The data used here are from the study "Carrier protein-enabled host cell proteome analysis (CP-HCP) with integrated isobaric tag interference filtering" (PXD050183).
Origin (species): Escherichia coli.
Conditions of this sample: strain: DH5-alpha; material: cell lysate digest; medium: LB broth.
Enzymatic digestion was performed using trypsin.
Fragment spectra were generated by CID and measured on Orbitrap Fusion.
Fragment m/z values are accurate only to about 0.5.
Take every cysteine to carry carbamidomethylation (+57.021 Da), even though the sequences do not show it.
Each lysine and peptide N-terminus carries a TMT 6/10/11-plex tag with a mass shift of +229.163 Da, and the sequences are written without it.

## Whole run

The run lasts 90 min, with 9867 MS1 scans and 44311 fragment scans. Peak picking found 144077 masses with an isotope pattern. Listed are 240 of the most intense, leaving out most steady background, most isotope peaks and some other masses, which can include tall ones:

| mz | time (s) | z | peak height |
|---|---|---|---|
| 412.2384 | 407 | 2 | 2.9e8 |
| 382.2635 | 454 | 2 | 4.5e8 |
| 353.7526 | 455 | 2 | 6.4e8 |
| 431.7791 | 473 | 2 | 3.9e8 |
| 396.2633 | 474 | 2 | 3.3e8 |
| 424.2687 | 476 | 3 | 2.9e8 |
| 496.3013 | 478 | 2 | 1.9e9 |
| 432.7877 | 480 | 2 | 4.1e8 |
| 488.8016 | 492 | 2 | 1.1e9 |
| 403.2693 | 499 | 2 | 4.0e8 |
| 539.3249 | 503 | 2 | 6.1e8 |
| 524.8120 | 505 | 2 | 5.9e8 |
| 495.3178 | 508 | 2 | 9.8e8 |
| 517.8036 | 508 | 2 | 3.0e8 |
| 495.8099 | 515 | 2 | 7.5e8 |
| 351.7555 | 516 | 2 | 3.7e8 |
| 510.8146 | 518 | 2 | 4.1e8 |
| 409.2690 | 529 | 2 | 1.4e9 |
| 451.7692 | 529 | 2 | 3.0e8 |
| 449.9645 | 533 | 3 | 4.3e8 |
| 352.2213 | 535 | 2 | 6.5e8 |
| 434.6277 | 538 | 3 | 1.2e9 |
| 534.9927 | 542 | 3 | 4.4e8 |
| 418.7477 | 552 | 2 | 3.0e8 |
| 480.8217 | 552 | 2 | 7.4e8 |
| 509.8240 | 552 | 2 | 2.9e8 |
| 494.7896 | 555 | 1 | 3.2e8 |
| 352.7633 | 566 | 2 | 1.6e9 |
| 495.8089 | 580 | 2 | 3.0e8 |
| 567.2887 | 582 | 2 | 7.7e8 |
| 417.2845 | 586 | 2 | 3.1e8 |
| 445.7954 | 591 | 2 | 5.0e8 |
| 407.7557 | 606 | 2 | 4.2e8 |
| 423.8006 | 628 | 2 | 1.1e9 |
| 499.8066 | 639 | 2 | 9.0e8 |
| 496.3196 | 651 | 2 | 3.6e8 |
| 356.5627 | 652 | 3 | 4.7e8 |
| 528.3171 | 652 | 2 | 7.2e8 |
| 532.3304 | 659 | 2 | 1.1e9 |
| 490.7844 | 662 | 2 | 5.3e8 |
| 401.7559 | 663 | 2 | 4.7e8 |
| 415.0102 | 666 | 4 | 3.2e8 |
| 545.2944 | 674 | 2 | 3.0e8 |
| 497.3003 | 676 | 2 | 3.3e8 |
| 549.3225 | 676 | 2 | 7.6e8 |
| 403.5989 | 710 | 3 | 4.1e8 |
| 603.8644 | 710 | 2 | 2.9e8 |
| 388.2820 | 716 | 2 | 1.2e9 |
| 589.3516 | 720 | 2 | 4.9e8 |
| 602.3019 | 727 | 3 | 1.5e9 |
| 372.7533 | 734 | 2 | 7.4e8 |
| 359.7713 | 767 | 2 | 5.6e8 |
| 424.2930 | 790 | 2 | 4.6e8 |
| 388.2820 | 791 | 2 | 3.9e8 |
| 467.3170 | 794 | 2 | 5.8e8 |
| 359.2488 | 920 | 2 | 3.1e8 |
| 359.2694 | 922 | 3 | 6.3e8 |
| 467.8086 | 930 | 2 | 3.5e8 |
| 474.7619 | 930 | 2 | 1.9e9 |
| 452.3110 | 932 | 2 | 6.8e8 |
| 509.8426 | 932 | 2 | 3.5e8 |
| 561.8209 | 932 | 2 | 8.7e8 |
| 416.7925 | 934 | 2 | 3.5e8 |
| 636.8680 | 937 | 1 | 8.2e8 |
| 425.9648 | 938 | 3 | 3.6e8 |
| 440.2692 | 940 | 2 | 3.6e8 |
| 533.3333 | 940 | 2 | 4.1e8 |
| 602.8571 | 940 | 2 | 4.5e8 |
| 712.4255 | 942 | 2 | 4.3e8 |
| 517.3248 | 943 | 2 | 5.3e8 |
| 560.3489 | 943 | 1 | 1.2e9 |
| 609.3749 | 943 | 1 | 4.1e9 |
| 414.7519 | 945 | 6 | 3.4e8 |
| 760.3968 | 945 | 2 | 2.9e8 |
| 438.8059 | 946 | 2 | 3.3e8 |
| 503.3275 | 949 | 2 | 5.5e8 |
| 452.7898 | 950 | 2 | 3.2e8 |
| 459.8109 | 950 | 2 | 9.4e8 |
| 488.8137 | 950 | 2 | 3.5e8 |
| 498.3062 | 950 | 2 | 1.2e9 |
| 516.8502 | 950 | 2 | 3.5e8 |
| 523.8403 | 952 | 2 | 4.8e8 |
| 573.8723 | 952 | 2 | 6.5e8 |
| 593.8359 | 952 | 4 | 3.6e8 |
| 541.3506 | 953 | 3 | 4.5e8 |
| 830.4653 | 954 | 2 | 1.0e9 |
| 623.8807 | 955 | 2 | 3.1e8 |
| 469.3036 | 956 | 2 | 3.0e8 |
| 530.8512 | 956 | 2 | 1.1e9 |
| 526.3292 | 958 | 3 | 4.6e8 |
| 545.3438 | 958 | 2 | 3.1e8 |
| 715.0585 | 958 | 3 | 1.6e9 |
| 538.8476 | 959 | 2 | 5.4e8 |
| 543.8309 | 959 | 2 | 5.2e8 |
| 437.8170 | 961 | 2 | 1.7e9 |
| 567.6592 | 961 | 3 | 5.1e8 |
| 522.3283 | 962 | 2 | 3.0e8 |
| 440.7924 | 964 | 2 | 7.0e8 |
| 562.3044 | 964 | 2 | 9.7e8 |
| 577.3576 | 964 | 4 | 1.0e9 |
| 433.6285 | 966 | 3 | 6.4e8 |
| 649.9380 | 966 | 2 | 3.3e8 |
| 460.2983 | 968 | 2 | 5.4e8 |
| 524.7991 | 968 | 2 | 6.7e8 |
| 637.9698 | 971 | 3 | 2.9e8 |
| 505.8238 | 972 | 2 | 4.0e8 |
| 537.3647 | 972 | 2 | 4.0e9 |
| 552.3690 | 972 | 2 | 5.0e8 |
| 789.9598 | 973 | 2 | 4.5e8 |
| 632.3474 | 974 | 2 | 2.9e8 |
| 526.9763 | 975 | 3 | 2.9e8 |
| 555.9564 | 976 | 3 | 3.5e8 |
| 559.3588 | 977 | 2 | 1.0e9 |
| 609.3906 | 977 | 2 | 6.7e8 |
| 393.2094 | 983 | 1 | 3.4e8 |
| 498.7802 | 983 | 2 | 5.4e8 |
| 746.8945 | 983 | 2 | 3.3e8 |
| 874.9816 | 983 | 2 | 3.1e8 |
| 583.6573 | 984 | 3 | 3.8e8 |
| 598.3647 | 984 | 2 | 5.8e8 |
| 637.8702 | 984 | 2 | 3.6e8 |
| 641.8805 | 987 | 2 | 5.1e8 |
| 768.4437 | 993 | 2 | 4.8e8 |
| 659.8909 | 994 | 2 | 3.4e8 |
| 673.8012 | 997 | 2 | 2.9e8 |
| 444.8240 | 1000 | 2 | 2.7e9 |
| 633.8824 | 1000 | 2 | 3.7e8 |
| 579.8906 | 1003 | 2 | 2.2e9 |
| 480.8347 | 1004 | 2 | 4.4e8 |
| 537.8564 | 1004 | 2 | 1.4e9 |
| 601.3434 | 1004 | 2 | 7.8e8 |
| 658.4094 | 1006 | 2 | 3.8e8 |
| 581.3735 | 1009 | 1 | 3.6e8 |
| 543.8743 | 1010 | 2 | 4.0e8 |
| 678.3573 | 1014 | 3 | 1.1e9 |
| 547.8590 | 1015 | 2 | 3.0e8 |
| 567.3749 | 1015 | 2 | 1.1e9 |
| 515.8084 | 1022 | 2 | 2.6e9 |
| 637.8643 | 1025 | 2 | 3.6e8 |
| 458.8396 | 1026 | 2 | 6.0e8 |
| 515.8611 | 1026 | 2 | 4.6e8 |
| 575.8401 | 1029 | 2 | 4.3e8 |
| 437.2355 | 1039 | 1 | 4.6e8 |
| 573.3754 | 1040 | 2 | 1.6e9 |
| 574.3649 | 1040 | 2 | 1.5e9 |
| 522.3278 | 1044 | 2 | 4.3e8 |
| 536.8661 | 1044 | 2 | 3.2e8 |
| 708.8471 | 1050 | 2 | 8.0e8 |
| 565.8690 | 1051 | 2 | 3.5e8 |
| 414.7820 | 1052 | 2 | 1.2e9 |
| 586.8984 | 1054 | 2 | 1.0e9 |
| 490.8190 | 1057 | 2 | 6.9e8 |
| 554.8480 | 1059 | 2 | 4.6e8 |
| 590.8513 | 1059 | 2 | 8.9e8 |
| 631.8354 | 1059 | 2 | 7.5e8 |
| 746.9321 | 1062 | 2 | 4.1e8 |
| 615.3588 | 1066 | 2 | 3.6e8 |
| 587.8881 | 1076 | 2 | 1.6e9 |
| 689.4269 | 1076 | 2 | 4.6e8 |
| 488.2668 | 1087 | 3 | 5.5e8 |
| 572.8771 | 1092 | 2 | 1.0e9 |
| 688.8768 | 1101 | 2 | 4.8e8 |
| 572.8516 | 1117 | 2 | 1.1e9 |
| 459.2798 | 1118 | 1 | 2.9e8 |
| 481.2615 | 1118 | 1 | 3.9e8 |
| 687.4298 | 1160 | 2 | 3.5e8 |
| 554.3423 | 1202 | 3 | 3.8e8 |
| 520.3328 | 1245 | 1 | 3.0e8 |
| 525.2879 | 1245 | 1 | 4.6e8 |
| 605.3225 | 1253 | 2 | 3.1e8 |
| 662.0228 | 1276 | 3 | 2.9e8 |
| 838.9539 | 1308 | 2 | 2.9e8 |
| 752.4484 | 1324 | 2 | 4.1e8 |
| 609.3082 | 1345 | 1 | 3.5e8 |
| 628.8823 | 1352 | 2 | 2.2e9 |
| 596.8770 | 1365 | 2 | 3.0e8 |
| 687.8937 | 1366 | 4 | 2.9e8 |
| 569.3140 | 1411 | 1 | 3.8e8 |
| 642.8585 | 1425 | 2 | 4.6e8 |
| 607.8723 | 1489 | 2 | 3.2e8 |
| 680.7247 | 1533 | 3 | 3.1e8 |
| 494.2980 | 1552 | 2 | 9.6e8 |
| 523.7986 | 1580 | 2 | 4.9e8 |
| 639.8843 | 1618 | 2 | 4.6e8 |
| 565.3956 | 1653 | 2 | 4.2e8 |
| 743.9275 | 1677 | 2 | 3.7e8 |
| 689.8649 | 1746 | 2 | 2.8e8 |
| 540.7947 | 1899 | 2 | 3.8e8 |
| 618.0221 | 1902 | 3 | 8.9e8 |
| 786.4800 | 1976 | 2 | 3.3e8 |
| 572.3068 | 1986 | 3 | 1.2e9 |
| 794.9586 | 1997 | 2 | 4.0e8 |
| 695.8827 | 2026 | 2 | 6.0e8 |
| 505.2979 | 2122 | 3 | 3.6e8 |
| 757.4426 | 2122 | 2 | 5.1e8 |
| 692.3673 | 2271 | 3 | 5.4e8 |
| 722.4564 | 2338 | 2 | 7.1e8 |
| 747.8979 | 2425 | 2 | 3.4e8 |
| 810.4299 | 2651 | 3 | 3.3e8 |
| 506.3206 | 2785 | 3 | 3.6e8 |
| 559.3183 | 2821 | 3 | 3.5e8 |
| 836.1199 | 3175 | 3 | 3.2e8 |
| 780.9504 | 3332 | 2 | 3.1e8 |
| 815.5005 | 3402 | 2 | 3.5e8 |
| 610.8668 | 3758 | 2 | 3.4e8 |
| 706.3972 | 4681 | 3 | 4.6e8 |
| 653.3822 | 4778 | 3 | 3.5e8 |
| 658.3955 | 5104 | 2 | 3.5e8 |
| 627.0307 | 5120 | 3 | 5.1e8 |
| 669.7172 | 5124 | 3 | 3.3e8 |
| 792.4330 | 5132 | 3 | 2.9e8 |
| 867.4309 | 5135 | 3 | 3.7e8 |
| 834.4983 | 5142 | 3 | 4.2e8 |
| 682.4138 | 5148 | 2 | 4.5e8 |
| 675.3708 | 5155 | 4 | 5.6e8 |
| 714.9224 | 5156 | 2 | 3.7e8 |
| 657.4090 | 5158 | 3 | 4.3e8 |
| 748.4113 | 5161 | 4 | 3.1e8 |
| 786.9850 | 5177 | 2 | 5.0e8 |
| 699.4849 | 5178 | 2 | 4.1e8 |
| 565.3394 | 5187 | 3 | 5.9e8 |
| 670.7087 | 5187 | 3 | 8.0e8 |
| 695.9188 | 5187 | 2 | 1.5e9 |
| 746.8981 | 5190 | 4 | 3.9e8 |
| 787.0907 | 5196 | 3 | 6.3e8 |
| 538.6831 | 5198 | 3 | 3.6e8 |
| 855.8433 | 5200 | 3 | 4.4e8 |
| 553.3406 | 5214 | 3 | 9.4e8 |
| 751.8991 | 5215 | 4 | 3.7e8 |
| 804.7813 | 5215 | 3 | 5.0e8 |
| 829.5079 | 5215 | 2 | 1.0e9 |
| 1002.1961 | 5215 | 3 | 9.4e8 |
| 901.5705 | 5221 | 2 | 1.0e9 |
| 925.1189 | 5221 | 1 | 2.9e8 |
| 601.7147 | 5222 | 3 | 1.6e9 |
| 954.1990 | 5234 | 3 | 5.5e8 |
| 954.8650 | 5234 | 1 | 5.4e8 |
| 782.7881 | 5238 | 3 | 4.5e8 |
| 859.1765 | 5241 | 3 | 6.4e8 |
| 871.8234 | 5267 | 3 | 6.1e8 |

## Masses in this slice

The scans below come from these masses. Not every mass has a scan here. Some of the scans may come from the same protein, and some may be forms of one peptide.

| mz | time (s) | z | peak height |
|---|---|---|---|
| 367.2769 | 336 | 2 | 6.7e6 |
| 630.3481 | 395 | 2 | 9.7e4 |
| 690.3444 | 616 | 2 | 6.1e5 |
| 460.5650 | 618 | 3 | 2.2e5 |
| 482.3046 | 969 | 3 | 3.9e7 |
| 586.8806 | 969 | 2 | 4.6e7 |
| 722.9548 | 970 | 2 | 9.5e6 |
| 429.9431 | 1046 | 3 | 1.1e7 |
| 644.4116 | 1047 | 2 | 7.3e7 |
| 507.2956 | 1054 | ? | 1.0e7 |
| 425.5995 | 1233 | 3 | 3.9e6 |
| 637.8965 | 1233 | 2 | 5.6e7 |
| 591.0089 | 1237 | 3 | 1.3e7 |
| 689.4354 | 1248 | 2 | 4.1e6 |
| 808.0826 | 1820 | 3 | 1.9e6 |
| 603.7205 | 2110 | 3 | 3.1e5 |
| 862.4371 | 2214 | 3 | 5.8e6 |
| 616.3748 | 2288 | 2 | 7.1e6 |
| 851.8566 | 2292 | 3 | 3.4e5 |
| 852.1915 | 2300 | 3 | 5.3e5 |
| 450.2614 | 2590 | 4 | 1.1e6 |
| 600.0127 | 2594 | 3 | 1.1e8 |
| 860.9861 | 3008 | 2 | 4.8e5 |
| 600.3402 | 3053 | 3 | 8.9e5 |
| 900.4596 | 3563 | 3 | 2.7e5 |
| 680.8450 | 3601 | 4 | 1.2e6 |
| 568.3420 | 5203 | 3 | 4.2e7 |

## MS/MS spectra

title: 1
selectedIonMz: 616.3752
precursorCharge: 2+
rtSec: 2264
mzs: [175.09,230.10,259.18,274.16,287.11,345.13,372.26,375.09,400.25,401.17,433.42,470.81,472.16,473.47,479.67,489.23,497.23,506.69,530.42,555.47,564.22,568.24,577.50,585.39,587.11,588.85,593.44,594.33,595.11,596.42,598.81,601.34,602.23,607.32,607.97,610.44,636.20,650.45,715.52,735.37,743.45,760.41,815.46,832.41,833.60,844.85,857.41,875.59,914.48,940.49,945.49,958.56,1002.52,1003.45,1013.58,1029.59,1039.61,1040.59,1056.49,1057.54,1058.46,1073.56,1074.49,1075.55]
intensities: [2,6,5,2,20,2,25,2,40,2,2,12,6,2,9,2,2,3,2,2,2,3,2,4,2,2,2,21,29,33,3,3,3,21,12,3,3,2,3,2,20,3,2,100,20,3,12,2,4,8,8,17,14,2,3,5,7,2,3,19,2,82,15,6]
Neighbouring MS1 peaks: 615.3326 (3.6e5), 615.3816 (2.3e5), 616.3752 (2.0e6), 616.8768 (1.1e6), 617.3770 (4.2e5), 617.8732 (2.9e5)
Suggested sequence: GLPVFNTVR - almost certain, 99%
Source protein: Succinate--CoA ligase [ADP-forming] subunit alpha (sucD, P0AGF1)
Assignments:
| m/z | ion |
|---|---|
| 832.41 | y7 |
| 400.25 | b2 |
| 596.42 | b4 |
| 372.26 | a2 |
| 607.32 | prec-H2O++ |
| 287.11 | b1 |
| 743.45 | b5 |
| 833.60 | y7 13C |
| 1057.54 | b8 |
| 958.56 | b7 |
| 857.41 | b6 |
| 945.49 | y8 |
| 940.49 | b7-H2O |
| 1039.61 | b8-H2O |
| 472.16 | y4-NH3 |
| 1029.59 | a8 |
| 259.18 | a1 |
| 636.20 | y5 |
| 735.37 | y6 |
| 1058.46 | b8 13C |
| 815.46 | y7-NH3 |
| 401.17 | b2 13C |
| 489.23 | y4 |
| 274.16 | y2 |
| 375.09 | y3 |
| 497.23 | b3 |
| 175.09 | y1 |

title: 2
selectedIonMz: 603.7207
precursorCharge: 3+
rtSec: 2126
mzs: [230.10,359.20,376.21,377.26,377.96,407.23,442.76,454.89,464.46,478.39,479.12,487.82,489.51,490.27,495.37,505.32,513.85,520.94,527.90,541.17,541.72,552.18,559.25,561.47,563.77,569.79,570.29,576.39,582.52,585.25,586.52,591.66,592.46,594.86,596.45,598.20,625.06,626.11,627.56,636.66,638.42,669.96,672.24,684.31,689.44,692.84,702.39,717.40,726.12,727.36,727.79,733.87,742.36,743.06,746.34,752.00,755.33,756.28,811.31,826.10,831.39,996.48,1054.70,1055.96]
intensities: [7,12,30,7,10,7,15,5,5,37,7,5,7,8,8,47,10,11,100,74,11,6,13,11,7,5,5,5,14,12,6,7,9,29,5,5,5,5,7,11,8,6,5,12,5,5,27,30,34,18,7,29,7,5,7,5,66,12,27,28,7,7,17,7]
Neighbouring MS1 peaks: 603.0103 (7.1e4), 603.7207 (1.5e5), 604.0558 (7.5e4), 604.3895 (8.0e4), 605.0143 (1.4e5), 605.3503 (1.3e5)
Suggested sequence: KLLAAVPVAEPSR - almost certain, 99%
Source protein: Glutathione import ATP-binding protein GsiA (gsiA, Q8X6W1)
Assignments:
| m/z | ion |
|---|---|
| 527.90 | b6++ |
| 755.33 | y7 |
| 478.39 | b5++ |
| 726.12 | b10++ |
| 717.40 | b10-NH3++ or b10-H2O++ |
| 1054.70 | b6 |
| 442.76 | b4++ |
| 559.25 | y5 |
| 756.28 | y7 13C |
| 359.20 | y3 |
| 996.48 | y10 |
| 626.11 | b8++ |
| 576.39 | b7++ |

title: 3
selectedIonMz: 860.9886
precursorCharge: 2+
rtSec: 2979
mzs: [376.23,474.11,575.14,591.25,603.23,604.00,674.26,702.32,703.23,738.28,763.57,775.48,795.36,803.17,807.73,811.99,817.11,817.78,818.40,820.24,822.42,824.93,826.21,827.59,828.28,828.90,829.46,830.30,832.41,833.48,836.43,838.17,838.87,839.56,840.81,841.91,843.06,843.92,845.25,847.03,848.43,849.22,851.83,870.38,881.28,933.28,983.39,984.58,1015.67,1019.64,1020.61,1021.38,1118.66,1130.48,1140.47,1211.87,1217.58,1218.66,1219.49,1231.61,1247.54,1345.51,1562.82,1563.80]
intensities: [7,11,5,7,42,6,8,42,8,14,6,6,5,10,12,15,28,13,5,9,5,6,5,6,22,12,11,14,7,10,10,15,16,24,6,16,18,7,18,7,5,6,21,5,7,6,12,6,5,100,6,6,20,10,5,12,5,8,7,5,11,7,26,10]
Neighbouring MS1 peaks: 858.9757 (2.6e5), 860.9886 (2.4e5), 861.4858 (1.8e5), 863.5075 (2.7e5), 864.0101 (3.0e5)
Suggested sequence: DEEVPALFTNK - almost certain, 99%
Source protein: Hydrogenase 2 maturation protease (hybD, P37182)
Assignments:
| m/z | ion |
|---|---|
| 1019.64 | y7 |
| 603.23 | b3 |
| 702.32 | b4 |
| 851.83 | prec-H2O++ |
| 1118.66 | y8 |
| 738.28 | y4 |
| 983.39 | b7 |
| 474.11 | b2 |
| 1247.54 | y9 |
| 833.48 | y5-H2O |
| 1130.48 | b8 |
| 674.26 | a4 |
| 703.23 | b4 13C |
| 591.25 | y3 |
| 376.23 | y1 |
| 1345.51 | b10 |
| 1020.61 | y7 13C |
| 984.58 | b7 13C |
| 1231.61 | b9 |
| 870.38 | b6 |
| 575.14 | a3 |

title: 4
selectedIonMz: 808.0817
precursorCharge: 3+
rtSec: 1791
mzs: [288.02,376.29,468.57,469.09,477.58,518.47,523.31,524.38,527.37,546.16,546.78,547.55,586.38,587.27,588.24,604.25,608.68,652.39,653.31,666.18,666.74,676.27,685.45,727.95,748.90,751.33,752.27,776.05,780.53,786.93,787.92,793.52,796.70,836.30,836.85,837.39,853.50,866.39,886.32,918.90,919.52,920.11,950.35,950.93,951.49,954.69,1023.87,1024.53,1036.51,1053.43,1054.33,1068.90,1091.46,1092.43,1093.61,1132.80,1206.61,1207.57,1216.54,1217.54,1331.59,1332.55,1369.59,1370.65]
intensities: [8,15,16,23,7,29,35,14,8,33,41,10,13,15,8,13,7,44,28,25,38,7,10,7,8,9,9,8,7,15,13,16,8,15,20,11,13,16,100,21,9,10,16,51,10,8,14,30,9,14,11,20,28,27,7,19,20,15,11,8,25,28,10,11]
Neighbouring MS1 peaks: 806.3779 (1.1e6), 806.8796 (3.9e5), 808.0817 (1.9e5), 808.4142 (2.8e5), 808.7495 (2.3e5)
Suggested sequence: HEEEVTVYDPQDVEFK - almost certain, 99%
Source protein: 33 kDa chaperonin (hslO, P0A6Y7)
Assignments:
| m/z | ion |
|---|---|
| 886.32 | b13++ |
| 950.93 | b14++ |
| 652.39 | y3 |
| 546.78 | y7++ |
| 666.74 | b9++ |
| 523.31 | y2 |
| 1091.46 | y7 |
| 1331.59 | b9 |
| 836.85 | b12++ |
| 1206.61 | y8 |
| 866.39 | y5 |
| 376.29 | y1 |
| 1207.57 | y8 13C |
| 524.38 | y2 13C |
| 1053.43 | b7 |
| 1023.87 | b15++ |
| 853.50 | b5 |
| 604.25 | y8++ |
| 1216.54 | b8 |
| 1054.33 | b7 13C |
| 1370.65 | y9 13C |
| 1369.59 | y9 |
| 685.45 | y9++ |
| 751.33 | y4 |
| 527.37 | b7++ |
| 1217.54 | b8 13C |
| 608.68 | b8++ |
| 477.58 | b6++ |
| 676.27 | y9-H2O++ |

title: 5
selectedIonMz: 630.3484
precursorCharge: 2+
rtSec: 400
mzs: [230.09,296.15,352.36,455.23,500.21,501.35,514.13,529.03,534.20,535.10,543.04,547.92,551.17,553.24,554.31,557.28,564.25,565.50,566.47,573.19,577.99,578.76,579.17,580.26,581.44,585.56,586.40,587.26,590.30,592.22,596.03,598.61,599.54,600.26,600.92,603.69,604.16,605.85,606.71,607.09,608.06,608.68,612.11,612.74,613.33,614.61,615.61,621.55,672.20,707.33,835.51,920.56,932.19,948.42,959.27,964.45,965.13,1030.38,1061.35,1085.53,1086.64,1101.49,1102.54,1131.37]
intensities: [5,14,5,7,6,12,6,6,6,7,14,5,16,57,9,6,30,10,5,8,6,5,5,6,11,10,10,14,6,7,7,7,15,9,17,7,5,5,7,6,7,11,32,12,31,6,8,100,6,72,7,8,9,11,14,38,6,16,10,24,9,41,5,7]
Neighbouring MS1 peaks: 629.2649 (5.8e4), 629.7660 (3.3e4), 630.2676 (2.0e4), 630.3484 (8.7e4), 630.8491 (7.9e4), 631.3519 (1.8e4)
Suggested sequence: PQHDQLHR - highly likely, 95%
Source protein: 33 kDa chaperonin (hslO, P0A6Y7)
Assignments:
| m/z | ion |
|---|---|
| 621.55 | prec-H2O++ |
| 707.33 | b4 |
| 553.24 | y4 |
| 564.25 | a3 |
| 1085.53 | b7 |
| 948.42 | b6 |
| 1086.64 | b7 13C |
| 554.31 | y4 13C |
| 920.56 | a6 |
| 835.51 | b5 |
| 455.23 | b2 |
| 592.22 | b3 |

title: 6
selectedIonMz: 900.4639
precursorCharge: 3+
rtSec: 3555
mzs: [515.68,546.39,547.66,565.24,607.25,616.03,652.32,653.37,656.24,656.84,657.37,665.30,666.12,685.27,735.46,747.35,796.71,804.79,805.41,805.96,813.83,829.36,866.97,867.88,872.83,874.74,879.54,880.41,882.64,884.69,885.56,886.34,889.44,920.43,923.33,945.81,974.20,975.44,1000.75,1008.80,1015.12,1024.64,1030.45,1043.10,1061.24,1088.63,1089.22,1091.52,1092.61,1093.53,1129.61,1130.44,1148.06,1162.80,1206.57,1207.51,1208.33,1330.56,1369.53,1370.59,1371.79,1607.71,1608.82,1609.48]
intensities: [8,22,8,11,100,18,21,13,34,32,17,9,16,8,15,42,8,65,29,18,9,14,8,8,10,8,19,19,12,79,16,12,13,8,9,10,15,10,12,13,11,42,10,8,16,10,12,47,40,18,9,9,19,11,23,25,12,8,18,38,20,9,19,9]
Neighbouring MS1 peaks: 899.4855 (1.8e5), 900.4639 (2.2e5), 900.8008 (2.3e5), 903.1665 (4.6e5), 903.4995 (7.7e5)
Suggested sequence: LYHEEEVTVYDPQDVEFK as its M+1 isotope - more likely than not, 75% or something unlisted - less likely, 25%
Source protein: 33 kDa chaperonin (hslO, P0A6Y7), if the peptide is right
Assignments:
| m/z | ion |
|---|---|
| 804.79 | b11++ |
| 1091.52 | y7 |
| 747.35 | b10++ |
| 1092.61 | y7 13C |
| 656.24 | b9-H2O++ |
| 1206.57 | y8 |
| 546.39 | y7++ |
| 652.32 | y3 |
| 1369.53 | y9 |
| 616.03 | b8++ |
| 1015.12 | b15-H2O++ |
| 565.24 | b7++ |
| 1030.45 | b6 |
| 1088.63 | b16++ |
| 1607.71 | b11 |
| 1129.61 | b7 |
| 665.30 | b9++ |
| 515.68 | b6++ |
| 685.27 | y9++ |

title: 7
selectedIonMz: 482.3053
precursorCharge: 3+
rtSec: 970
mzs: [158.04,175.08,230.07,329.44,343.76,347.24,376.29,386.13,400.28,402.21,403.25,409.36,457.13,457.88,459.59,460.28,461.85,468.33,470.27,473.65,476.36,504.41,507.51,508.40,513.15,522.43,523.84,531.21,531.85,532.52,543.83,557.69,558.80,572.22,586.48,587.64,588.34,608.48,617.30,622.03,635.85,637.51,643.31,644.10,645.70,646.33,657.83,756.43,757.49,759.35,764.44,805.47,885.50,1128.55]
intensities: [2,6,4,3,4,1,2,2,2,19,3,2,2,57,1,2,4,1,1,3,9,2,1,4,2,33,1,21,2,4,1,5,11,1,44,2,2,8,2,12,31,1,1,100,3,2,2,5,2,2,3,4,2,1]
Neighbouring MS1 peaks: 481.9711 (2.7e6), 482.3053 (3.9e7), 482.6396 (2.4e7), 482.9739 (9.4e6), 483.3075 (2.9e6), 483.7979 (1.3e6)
Suggested sequence: VKLDEAGVR - almost certain, 99%
Source protein: Succinate--CoA ligase [ADP-forming] subunit alpha (sucD, P0AGF1)
Assignments:
| m/z | ion |
|---|---|
| 457.88 | b4++ |
| 586.48 | b7++ |
| 522.43 | b5++ |
| 635.85 | b8++ |
| 531.21 | y5 |
| 402.21 | y4 |
| 558.80 | y8++ |
| 476.36 | prec-H2O+++ |
| 175.08 | y1 |
| 557.69 | b6++ |
| 343.76 | b2++ |
| 329.44 | b1 |
| 403.25 | y4 13C |
| 400.28 | b3++ |
| 646.33 | y6 |
| 759.35 | y7 |

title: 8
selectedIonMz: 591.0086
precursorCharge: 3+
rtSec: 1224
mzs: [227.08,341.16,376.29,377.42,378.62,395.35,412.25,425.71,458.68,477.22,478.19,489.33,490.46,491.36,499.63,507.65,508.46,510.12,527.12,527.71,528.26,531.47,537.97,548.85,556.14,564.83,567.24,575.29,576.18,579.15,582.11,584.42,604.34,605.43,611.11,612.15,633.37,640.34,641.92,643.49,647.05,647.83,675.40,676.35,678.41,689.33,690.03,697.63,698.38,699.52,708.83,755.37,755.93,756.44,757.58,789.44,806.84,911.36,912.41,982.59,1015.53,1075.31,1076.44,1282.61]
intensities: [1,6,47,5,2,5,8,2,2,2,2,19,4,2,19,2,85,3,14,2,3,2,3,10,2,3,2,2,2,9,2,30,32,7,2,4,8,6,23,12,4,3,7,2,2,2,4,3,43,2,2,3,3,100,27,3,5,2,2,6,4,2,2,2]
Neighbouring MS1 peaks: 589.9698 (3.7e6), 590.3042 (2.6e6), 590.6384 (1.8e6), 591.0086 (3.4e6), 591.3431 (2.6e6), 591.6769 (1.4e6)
Suggested sequence: VQGEIPENADLK - almost certain, 99%
Source protein: 33 kDa chaperonin (hslO, P0A6Y7)
Assignments:
| m/z | ion |
|---|---|
| 756.44 | b5 |
| 508.46 | y7++ |
| 376.29 | y1 |
| 698.38 | b11++ |
| 604.34 | y3 |
| 584.42 | b9++ |
| 757.58 | b5 13C |
| 641.92 | b10++ |
| 499.63 | y7-H2O++ or y7-NH3++ |
| 489.33 | y2 |
| 643.49 | b4 |
| 548.85 | b8++ |
| 675.40 | y4 |
| 605.43 | y3 13C |
| 982.59 | b7 |
| 377.42 | y1 13C |
| 395.35 | y5++ |
| 1015.53 | y7 |
| 490.46 | y2 13C |
| 564.83 | y8++ |
| 789.44 | y5 |
| 1282.61 | b10 |
| 676.35 | y4 13C |

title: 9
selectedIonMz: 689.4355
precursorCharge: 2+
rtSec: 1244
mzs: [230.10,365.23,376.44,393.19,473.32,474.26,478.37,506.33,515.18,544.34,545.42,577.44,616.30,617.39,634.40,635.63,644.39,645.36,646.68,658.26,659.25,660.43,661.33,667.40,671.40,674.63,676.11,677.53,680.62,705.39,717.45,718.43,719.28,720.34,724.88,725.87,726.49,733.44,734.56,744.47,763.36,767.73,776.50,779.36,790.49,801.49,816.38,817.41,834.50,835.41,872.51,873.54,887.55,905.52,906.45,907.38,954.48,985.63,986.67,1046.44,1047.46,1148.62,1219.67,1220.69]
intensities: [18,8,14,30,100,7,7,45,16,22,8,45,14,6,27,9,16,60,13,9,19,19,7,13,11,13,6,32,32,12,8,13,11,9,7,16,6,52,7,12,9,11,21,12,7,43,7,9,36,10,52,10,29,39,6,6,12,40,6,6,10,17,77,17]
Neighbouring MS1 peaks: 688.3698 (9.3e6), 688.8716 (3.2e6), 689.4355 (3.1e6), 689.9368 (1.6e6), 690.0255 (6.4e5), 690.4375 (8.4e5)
Suggested sequence: YIAGVTAPK - almost certain, 99%
Source protein: Succinate--CoA ligase [ADP-forming] subunit alpha (sucD, P0AGF1)
Assignments:
| m/z | ion |
|---|---|
| 473.32 | y2 |
| 645.36 | y4 |
| 872.51 | y7 |
| 733.44 | b5 |
| 506.33 | b2 |
| 577.44 | b3 |
| 801.49 | y6 |
| 985.63 | y8 |
| 905.52 | b7 |
| 834.50 | b6 |
| 680.62 | prec-H2O++ |
| 393.19 | b1 |
| 887.55 | b7-H2O |
| 634.40 | b4 |
| 544.34 | y3 |
| 616.30 | b4-H2O |
| 744.47 | y5 |
| 873.54 | y7 13C |
| 835.41 | b6 13C |
| 365.23 | a1 |
| 545.42 | y3 13C |
| 478.37 | a2 |
| 816.38 | b6-H2O |
| 474.26 | y2 13C |
| 734.56 | b5 13C |
| 986.67 | y8 13C |
| 906.45 | b7 13C |
| 726.49 | y5-H2O |

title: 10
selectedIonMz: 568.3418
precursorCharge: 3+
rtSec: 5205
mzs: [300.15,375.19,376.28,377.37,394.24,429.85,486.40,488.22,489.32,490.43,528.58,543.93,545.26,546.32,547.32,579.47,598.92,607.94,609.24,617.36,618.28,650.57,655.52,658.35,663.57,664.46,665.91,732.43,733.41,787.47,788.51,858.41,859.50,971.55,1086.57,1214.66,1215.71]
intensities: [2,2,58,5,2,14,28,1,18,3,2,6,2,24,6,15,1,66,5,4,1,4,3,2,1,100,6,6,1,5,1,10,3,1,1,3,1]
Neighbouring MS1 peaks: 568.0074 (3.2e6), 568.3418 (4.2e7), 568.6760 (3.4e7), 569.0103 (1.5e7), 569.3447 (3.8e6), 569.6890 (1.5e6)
Suggested sequence: DSILEAIDAGIK - almost certain, 99%
Source protein: Succinate--CoA ligase [ADP-forming] subunit alpha (sucD, P0AGF1)
Assignments:
| m/z | ion |
|---|---|
| 664.46 | b11++ |
| 607.94 | b10++ |
| 376.28 | y1 |
| 486.40 | b7++ |
| 546.32 | y3 |
| 489.32 | y2 |
| 579.47 | b9++ |
| 429.85 | b6++ |
| 858.41 | b6 |
| 543.93 | b8++ |
| 547.32 | y3 13C |
| 732.43 | y5 |
| 377.37 | y1 13C |
| 787.47 | b5 |
| 617.36 | y4 |
| 1214.66 | b10 |
| 859.50 | b6 13C |
| 655.52 | b11-H2O++ |
| 490.43 | y2 13C |
| 394.24 | b5++ |
| 545.26 | b3 |
| 658.35 | b4 |
| 733.41 | y5 13C |
| 971.55 | b7 |
| 618.28 | y4 13C |
| 1086.57 | b8 |
| 788.51 | b5 13C |
| 1215.71 | b10 13C |

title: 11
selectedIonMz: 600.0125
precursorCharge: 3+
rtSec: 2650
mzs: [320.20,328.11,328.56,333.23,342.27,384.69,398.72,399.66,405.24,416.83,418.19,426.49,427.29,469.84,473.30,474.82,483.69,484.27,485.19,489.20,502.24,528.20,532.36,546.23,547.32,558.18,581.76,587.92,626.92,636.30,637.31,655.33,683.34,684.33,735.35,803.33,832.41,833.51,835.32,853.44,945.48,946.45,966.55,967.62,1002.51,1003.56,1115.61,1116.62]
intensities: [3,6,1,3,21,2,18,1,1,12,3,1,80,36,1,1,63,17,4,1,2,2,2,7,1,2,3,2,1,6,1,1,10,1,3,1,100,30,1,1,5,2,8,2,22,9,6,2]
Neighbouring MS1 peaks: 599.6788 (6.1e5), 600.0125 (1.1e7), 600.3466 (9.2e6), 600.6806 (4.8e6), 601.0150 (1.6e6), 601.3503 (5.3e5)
Compared with scan 1, this peptide measures about 566.28 Da heavier. The peaks in common include that scan's y5, y6, y7 and y8. Shifted by that mass: scan 1's b1 to 853.44 (b7 here), b2 to 966.55 (b8 here).
Suggested sequence: GGTTHLGLPVFNTVR - almost certain, 99%
Source protein: Succinate--CoA ligase [ADP-forming] subunit alpha (sucD, P0AGF1)
Assignments:
| m/z | ion |
|---|---|
| 832.41 | y7 |
| 427.29 | b7++ |
| 483.69 | b8++ |
| 833.51 | y7 13C |
| 1002.51 | y9 |
| 342.27 | b5++ |
| 398.72 | b6++ |
| 416.83 | y7++ |
| 683.34 | b5 |
| 1003.56 | y9 13C |
| 966.55 | b8 |
| 546.23 | b4 |
| 1115.61 | y10 |
| 636.30 | y5 |
| 945.48 | y8 |
| 581.76 | b10++ |
| 735.35 | y6 |
| 967.62 | b8 13C |
| 528.20 | b4-H2O |
| 1116.62 | y10 13C |
| 558.18 | y10++ |
| 946.45 | y8 13C |
| 853.44 | b7 |
| 547.32 | b4 13C |
| 684.33 | b5 13C |
| 637.31 | y5 13C |

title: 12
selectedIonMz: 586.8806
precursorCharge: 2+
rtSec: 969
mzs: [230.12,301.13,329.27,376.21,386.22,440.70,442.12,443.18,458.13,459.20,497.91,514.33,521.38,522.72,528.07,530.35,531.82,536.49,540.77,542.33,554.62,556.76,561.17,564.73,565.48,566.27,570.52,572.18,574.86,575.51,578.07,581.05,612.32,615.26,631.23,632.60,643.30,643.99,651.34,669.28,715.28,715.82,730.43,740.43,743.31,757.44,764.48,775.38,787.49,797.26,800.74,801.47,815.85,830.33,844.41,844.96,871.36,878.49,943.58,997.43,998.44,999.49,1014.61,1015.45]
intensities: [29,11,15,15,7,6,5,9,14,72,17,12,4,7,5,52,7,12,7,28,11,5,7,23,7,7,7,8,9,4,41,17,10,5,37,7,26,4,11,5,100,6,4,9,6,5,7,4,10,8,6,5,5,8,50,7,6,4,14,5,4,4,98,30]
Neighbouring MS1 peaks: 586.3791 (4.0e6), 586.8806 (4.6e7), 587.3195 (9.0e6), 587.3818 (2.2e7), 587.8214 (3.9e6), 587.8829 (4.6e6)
Suggested sequence: VGGVTPGK - almost certain, 99%
Source protein: Succinate--CoA ligase [ADP-forming] subunit alpha (sucD, P0AGF1)
Assignments:
| m/z | ion |
|---|---|
| 530.35 | y3 |
| 844.41 | y7 |
| 578.07 | prec-H2O++ |
| 631.23 | y4 |
| 542.33 | b4 |
| 643.30 | b5 |
| 376.21 | y1 |
| 329.27 | b1 |
| 514.33 | a4 |
| 301.13 | a1 |
| 787.49 | y6 |
| 740.43 | b6 |
| 443.18 | b3 |
| 386.22 | b2 |
| 730.43 | y5 |

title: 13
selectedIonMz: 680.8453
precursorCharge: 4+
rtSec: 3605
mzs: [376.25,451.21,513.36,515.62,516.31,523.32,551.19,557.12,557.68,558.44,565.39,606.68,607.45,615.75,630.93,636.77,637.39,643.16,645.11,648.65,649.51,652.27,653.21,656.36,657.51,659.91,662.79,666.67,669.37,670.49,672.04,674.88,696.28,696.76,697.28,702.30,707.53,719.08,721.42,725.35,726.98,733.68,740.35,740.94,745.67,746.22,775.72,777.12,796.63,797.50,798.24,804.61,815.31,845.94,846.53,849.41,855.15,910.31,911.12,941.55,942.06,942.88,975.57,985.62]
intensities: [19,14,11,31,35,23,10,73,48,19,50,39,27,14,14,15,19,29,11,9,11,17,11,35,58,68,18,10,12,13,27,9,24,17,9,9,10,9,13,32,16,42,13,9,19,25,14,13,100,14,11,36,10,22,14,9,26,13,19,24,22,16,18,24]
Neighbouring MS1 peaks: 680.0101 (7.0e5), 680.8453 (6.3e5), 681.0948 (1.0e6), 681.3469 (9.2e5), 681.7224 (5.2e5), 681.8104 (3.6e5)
Compared with scan 4, this peptide measures about 298.13 Da heavier. The peaks in common include that scan's y1, y2 and y3. Shifted by that mass, divided by the ion's charge: scan 4's b12++ to 985.62 (b14++ here), y7++ to 696.28 (y9++ here).
Suggested sequence: LYHEEEVTVYDPQDVEFK, carrying a sodium ion in place of a proton (+21.982 Da) at an undetermined site - highly likely, 90%
Source protein: 33 kDa chaperonin (hslO, P0A6Y7)
Assignments:
| m/z | ion |
|---|---|
| 796.63 | y11++ |
| 565.39 | b7++ |
| 804.61 | b11++ |
| 656.36 | b9-H2O++ |
| 515.62 | b6++ |
| 985.62 | b14++ |
| 696.28 | y9++ |
| 523.32 | y2 |
| 845.94 | y12++ |
| 376.25 | y1 |
| 652.27 | y3 |

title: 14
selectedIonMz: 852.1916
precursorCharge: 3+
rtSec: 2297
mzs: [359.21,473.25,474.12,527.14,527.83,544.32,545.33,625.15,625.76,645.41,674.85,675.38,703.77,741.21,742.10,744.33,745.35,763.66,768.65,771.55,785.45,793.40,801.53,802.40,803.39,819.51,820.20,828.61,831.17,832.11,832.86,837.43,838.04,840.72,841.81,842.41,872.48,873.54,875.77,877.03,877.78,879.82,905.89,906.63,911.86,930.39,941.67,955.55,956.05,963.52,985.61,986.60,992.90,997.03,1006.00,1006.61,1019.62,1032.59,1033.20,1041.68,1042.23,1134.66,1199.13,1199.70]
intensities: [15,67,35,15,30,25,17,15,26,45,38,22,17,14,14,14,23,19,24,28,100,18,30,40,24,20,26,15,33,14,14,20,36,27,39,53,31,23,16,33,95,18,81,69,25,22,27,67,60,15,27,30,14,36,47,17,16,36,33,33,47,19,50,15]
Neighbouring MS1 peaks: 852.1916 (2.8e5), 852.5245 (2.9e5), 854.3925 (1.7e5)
Suggested sequence: EHVTKPVVGYIAGVTAPK as its M+1 isotope - almost certain, 99%
Source protein: Succinate--CoA ligase [ADP-forming] subunit alpha (sucD, P0AGF1)
Assignments:
| m/z | ion |
|---|---|
| 785.45 | b10++ |
| 905.89 | b13++ |
| 955.55 | b14++ |
| 473.25 | y2 |
| 1006.00 | b15++ |
| 645.41 | y4 |
| 841.81 | b11++ |
| 674.85 | b8++ |
| 877.03 | b12++ |
| 872.48 | y7 |
| 801.53 | y6 |
| 985.61 | y8 |
| 544.32 | y3 |
| 873.54 | y7 13C |
| 703.77 | b9++ |
| 359.21 | b1 or y1-NH3 |
| 744.33 | y5 |

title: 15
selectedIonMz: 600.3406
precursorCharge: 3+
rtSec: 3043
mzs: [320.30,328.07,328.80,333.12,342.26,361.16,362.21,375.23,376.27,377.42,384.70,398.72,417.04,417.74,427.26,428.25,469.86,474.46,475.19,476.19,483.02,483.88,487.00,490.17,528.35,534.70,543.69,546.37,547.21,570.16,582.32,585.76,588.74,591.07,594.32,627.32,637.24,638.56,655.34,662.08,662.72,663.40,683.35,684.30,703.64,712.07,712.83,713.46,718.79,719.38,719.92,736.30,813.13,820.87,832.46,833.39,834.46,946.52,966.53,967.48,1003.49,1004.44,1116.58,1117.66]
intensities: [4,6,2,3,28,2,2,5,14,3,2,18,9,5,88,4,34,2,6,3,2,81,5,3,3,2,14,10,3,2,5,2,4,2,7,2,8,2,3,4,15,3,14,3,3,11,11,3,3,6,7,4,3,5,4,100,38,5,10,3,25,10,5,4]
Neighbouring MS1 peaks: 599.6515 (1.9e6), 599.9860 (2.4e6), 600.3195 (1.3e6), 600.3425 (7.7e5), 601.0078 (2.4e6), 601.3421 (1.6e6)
Against scan 11, this peptide measures about 0.98 Da heavier. Recurring here: scan 11's b4, b5, b5++, b6++, b8, b8++ and y7++.
Suggested sequence: GGTTHLGLPVFN(deam)TVR - almost certain, 98%
Source protein: Succinate--CoA ligase [ADP-forming] subunit alpha (sucD, P0AGF1)
Assignments:
| m/z | ion |
|---|---|
| 833.39 | y7 |
| 427.26 | b7++ or b3-H2O |
| 483.88 | b8++ |
| 834.46 | y7 13C |
| 342.26 | b5++ |
| 1003.49 | y9 |
| 398.72 | b6++ |
| 683.35 | b5 |
| 1004.44 | y9 13C |
| 966.53 | b8 |
| 546.37 | b4 |
| 417.04 | y7++ |
| 637.24 | y5 |
| 1116.58 | y10 |
| 946.52 | y8 |
| 375.23 | y3 |
| 1117.66 | y10 13C |
| 736.30 | y6 |
| 528.35 | b4-H2O |
| 684.30 | b5 13C |
| 490.17 | y4 |
| 547.21 | b4 13C |
| 967.48 | b8 13C |
| 627.32 | y11++ |

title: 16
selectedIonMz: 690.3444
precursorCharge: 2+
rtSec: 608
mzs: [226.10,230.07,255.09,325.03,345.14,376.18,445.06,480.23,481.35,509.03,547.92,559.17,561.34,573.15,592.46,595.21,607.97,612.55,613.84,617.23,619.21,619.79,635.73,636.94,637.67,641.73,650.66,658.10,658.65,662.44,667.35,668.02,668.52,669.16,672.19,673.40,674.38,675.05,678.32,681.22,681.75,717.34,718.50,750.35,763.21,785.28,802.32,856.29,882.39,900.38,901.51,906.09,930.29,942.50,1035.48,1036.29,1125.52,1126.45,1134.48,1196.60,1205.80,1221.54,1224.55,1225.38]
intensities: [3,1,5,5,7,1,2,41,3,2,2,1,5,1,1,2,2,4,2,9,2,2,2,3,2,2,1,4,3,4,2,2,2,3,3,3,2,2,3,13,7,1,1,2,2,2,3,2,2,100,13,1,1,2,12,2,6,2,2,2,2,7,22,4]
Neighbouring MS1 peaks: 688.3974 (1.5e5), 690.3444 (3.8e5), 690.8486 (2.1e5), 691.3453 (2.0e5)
Suggested sequence: N(deam)NASPADPQVH - almost certain, 99%
Source protein: 33 kDa chaperonin (hslO, P0A6Y7)
Assignments:
| m/z | ion |
|---|---|
| 900.38 | b7 |
| 480.23 | y4 |
| 1224.55 | b10 |
| 681.22 | prec-H2O++ |
| 901.51 | b7 13C |
| 1035.48 | y10 |
| 617.23 | b4 |
| 345.14 | b1 |
| 1125.52 | b9 |
| 255.09 | y2 |
| 1225.38 | b10 13C |
| 481.35 | y4 13C |
| 763.21 | y7 |
| 1036.29 | y10 13C |
| 1126.45 | b9 13C |

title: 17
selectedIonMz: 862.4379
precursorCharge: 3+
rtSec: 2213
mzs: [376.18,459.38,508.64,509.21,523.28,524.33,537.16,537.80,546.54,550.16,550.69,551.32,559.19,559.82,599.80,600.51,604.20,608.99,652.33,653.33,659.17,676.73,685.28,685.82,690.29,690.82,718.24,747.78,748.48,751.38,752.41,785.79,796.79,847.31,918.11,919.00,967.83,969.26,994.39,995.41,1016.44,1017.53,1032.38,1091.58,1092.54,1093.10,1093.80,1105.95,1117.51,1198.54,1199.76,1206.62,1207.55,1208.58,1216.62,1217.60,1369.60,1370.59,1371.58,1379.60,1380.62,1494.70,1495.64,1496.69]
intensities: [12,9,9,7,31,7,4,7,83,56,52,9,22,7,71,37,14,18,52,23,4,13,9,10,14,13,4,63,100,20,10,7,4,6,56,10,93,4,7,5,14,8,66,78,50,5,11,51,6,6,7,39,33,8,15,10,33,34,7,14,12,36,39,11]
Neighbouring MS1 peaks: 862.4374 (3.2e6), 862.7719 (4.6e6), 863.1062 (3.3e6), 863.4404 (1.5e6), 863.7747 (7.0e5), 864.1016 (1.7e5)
Against scan 4, this peptide measures about 163.07 Da heavier. Shared peaks include scan 4's y3, y4, y7, y7++, y8, y8++, y9 and y9++. Moved by the same mass, divided by the ion's charge: scan 4's b5 to 1016.44 (b6 here), b6++ to 559.19 (b7++ here), b7 to 1216.62 (b8 here), b7++ to 608.99 (b8++ here), b8 to 1379.60 (b9 here).
Suggested sequence: YHEEEVTVYDPQDVEFK - almost certain, 99%
Source protein: 33 kDa chaperonin (hslO, P0A6Y7)
Assignments:
| m/z | ion |
|---|---|
| 967.83 | b14++ |
| 546.54 | y7++ |
| 1091.58 | y7 |
| 599.80 | b8-H2O++ |
| 1032.38 | b15++ |
| 747.78 | b10++ |
| 918.11 | b13++ |
| 652.33 | y3 |
| 1105.95 | b16++ |
| 1092.54 | y7 13C |
| 1495.64 | b10 13C |
| 1206.62 | y8 |
| 1494.70 | b10 |
| 1370.59 | y9 13C |
| 1369.60 | y9 |
| 1207.55 | y8 13C |
| 523.28 | y2 |
| 653.33 | y3 13C |
| 559.19 | b7++ |
| 751.38 | y4 |
| 608.99 | b8++ |
| 1216.62 | b8 |
| 604.20 | y8++ |
| 1016.44 | b6 |
| 1379.60 | b9 |
| 690.29 | b9++ |
| 376.18 | y1 |
| 1380.62 | b9 13C |
| 1217.60 | b8 13C |
| 685.82 | y9++ |
| 752.41 | y4 13C |
| 459.38 | b5++ |
| 508.64 | b6++ |
| 1017.53 | b6 13C |
| 994.39 | y6 |
| 524.33 | y2 13C |
| 1117.51 | b7 |
| 1198.54 | b8-H2O |
| 995.41 | y6 13C |
| 796.79 | b11++ |
| 659.17 | b3 |

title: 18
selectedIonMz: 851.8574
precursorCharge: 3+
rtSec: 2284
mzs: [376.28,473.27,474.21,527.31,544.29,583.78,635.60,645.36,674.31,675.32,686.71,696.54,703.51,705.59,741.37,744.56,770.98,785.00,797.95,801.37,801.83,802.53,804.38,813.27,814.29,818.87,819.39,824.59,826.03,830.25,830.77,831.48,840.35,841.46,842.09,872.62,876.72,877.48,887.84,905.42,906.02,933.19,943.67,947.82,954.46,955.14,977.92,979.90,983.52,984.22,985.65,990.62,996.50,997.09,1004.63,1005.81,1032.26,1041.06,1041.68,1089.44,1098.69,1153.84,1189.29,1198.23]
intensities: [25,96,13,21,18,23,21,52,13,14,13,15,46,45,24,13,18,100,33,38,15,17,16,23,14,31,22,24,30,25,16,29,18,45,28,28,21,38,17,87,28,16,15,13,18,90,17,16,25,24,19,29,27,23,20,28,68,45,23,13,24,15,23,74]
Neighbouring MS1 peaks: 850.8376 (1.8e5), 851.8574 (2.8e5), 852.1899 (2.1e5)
Against scan 9, this peptide measures about 1175.69 Da heavier. The peaks in common include that scan's y2, y3, y4, y5, y6, y7 and y8.
Suggested sequence: EHVTKPVVGYIAGVTAPK - almost certain, 99%
Source protein: Succinate--CoA ligase [ADP-forming] subunit alpha (sucD, P0AGF1)
Assignments:
| m/z | ion |
|---|---|
| 785.00 | b10++ |
| 473.27 | y2 |
| 955.14 | b14++ |
| 905.42 | b13++ |
| 1032.26 | b16-H2O++ |
| 645.36 | y4 |
| 703.51 | b9++ |
| 841.46 | b11++ |
| 1041.06 | b16++ |
| 801.37 | y6 |
| 877.48 | b12++ |
| 872.62 | y7 |
| 1005.81 | b15++ |
| 376.28 | y1 |
| 527.31 | b5++ or y3-NH3 |
| 985.65 | y8 |
| 544.29 | y3 |
| 696.54 | b4 |
| 744.56 | y5 |
| 474.21 | y2 13C |

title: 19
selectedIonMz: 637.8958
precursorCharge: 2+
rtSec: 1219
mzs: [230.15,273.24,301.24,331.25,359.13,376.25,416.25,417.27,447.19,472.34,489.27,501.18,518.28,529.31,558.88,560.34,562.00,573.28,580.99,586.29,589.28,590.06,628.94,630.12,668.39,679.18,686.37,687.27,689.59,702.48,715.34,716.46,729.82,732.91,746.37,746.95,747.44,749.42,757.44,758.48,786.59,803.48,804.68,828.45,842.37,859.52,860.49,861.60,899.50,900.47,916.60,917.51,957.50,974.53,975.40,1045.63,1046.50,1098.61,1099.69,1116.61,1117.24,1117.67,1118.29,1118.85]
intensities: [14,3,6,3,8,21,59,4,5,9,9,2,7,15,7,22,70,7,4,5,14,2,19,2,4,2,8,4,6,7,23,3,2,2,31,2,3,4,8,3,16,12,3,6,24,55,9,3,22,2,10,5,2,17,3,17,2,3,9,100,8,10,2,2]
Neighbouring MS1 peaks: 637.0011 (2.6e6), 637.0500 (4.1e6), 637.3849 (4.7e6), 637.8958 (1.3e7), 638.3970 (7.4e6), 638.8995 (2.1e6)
Suggested sequence: ADIGEALK - almost certain, 99%
Source protein: Succinate--CoA ligase [ADP-forming] subunit alpha (sucD, P0AGF1)
Assignments:
| m/z | ion |
|---|---|
| 416.25 | b2 |
| 859.52 | y6 |
| 746.37 | y5 |
| 715.34 | b5 |
| 560.34 | y3 |
| 899.50 | b7 |
| 376.25 | y1 |
| 628.94 | prec-H2O++ |
| 974.53 | y7 |
| 529.31 | b3 |
| 860.49 | y6 13C |
| 472.34 | y2-NH3 |
| 489.27 | y2 |
| 359.13 | y1-NH3 |
| 301.24 | b1 |
| 586.29 | b4 |
| 417.27 | b2 13C |
| 273.24 | a1 |
| 716.46 | b5 13C |
| 975.40 | y7 13C |
| 900.47 | b7 13C |
| 957.50 | y7-NH3 |

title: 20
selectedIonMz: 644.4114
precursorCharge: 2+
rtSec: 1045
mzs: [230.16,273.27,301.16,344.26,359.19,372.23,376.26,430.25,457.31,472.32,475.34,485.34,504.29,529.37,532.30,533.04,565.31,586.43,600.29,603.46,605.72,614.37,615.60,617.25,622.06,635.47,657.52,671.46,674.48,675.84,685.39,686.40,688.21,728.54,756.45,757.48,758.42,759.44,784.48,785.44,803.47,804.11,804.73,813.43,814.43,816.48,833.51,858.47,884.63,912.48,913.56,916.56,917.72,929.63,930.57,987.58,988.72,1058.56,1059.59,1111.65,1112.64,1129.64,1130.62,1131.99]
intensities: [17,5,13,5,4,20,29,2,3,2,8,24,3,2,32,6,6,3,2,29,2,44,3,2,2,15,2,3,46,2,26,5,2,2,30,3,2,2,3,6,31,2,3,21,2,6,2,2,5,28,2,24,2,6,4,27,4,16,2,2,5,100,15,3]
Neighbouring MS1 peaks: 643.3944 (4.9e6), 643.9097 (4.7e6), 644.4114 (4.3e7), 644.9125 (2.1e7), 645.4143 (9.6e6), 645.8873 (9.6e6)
Suggested sequence: AALEAAGVK - almost certain, 99%
Source protein: Succinate--CoA ligase [ADP-forming] subunit alpha (sucD, P0AGF1)
Assignments:
| m/z | ion |
|---|---|
| 674.48 | y5 |
| 614.37 | b4 |
| 532.30 | y3 |
| 803.47 | y6 |
| 756.45 | b6 |
| 603.46 | y4 |
| 376.26 | y1 |
| 912.48 | b8 |
| 987.58 | y8 |
| 685.39 | b5 |
| 485.34 | b3 |
| 916.56 | y7 |
| 813.43 | b7 |
| 372.23 | b2 |
| 635.47 | prec-H2O++ |
| 301.16 | b1 |
| 475.34 | y2 |
| 273.27 | a1 |
| 344.26 | a2 |
| 686.40 | b5 13C |
| 359.19 | y1-NH3 |
| 988.72 | y8 13C |
| 757.48 | b6 13C |
| 814.43 | b7 13C |
| 913.56 | b8 13C |
| 917.72 | y7 13C |

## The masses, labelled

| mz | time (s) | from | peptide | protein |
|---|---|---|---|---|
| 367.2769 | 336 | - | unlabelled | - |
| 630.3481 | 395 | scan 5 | PQHDQLHR | hslO |
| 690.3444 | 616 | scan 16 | N(deam)NASPADPQVH | hslO |
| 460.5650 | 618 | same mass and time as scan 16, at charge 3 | N(deam)NASPADPQVH | hslO |
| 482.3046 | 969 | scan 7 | VKLDEAGVR | sucD |
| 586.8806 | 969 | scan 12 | VGGVTPGK | sucD |
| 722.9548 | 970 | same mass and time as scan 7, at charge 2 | VKLDEAGVR | sucD |
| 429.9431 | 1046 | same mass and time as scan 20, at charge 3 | AALEAAGVK | sucD |
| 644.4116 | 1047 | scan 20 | AALEAAGVK | sucD |
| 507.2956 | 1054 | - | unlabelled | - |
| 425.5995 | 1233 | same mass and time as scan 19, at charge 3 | ADIGEALK | sucD |
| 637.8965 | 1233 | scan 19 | ADIGEALK | sucD |
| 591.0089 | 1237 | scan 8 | VQGEIPENADLK | hslO |
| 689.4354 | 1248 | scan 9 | YIAGVTAPK | sucD |
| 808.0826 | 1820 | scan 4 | HEEEVTVYDPQDVEFK | hslO |
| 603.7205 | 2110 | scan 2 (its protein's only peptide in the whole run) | KLLAAVPVAEPSR | gsiA (rests on one peptide) |
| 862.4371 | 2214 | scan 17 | YHEEEVTVYDPQDVEFK | hslO |
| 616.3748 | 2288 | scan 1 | GLPVFNTVR | sucD |
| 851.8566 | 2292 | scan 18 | EHVTKPVVGYIAGVTAPK | sucD |
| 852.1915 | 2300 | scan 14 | EHVTKPVVGYIAGVTAPK as its M+1 isotope | sucD |
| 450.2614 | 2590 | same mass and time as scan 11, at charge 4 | GGTTHLGLPVFNTVR | sucD |
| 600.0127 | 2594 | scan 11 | GGTTHLGLPVFNTVR | sucD |
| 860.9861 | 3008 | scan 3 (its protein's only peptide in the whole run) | DEEVPALFTNK | hybD (rests on one peptide) |
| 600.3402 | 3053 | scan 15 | GGTTHLGLPVFN(deam)TVR | sucD |
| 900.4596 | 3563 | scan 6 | LYHEEEVTVYDPQDVEFK as its M+1 isotope (uncertain) | hslO, if the peptide is right |
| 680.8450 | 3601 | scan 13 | LYHEEEVTVYDPQDVEFK with a sodium ion in place of a proton (+21.982 Da) (unlocalised) | hslO |
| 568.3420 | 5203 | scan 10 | DSILEAIDAGIK | sucD |

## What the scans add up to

- Scans 1, 7, 9, 10, 11, 12, 14, 15, 18, 19 and 20: 9 peptides of Succinate--CoA ligase [ADP-forming] subunit alpha (sucD, P0AGF1). These scans cover residues 36-58, 80-91, 110-118, 224-241, 264-272 and 278-285 of its 289 residues.
- Scans 4, 5, 8, 13, 16 and 17: 6 peptides of 33 kDa chaperonin (hslO, P0A6Y7). These scans cover residues 2-9, 94-105, 212-229 and 282-292 of its 292 residues. Scan 6 may belong here too.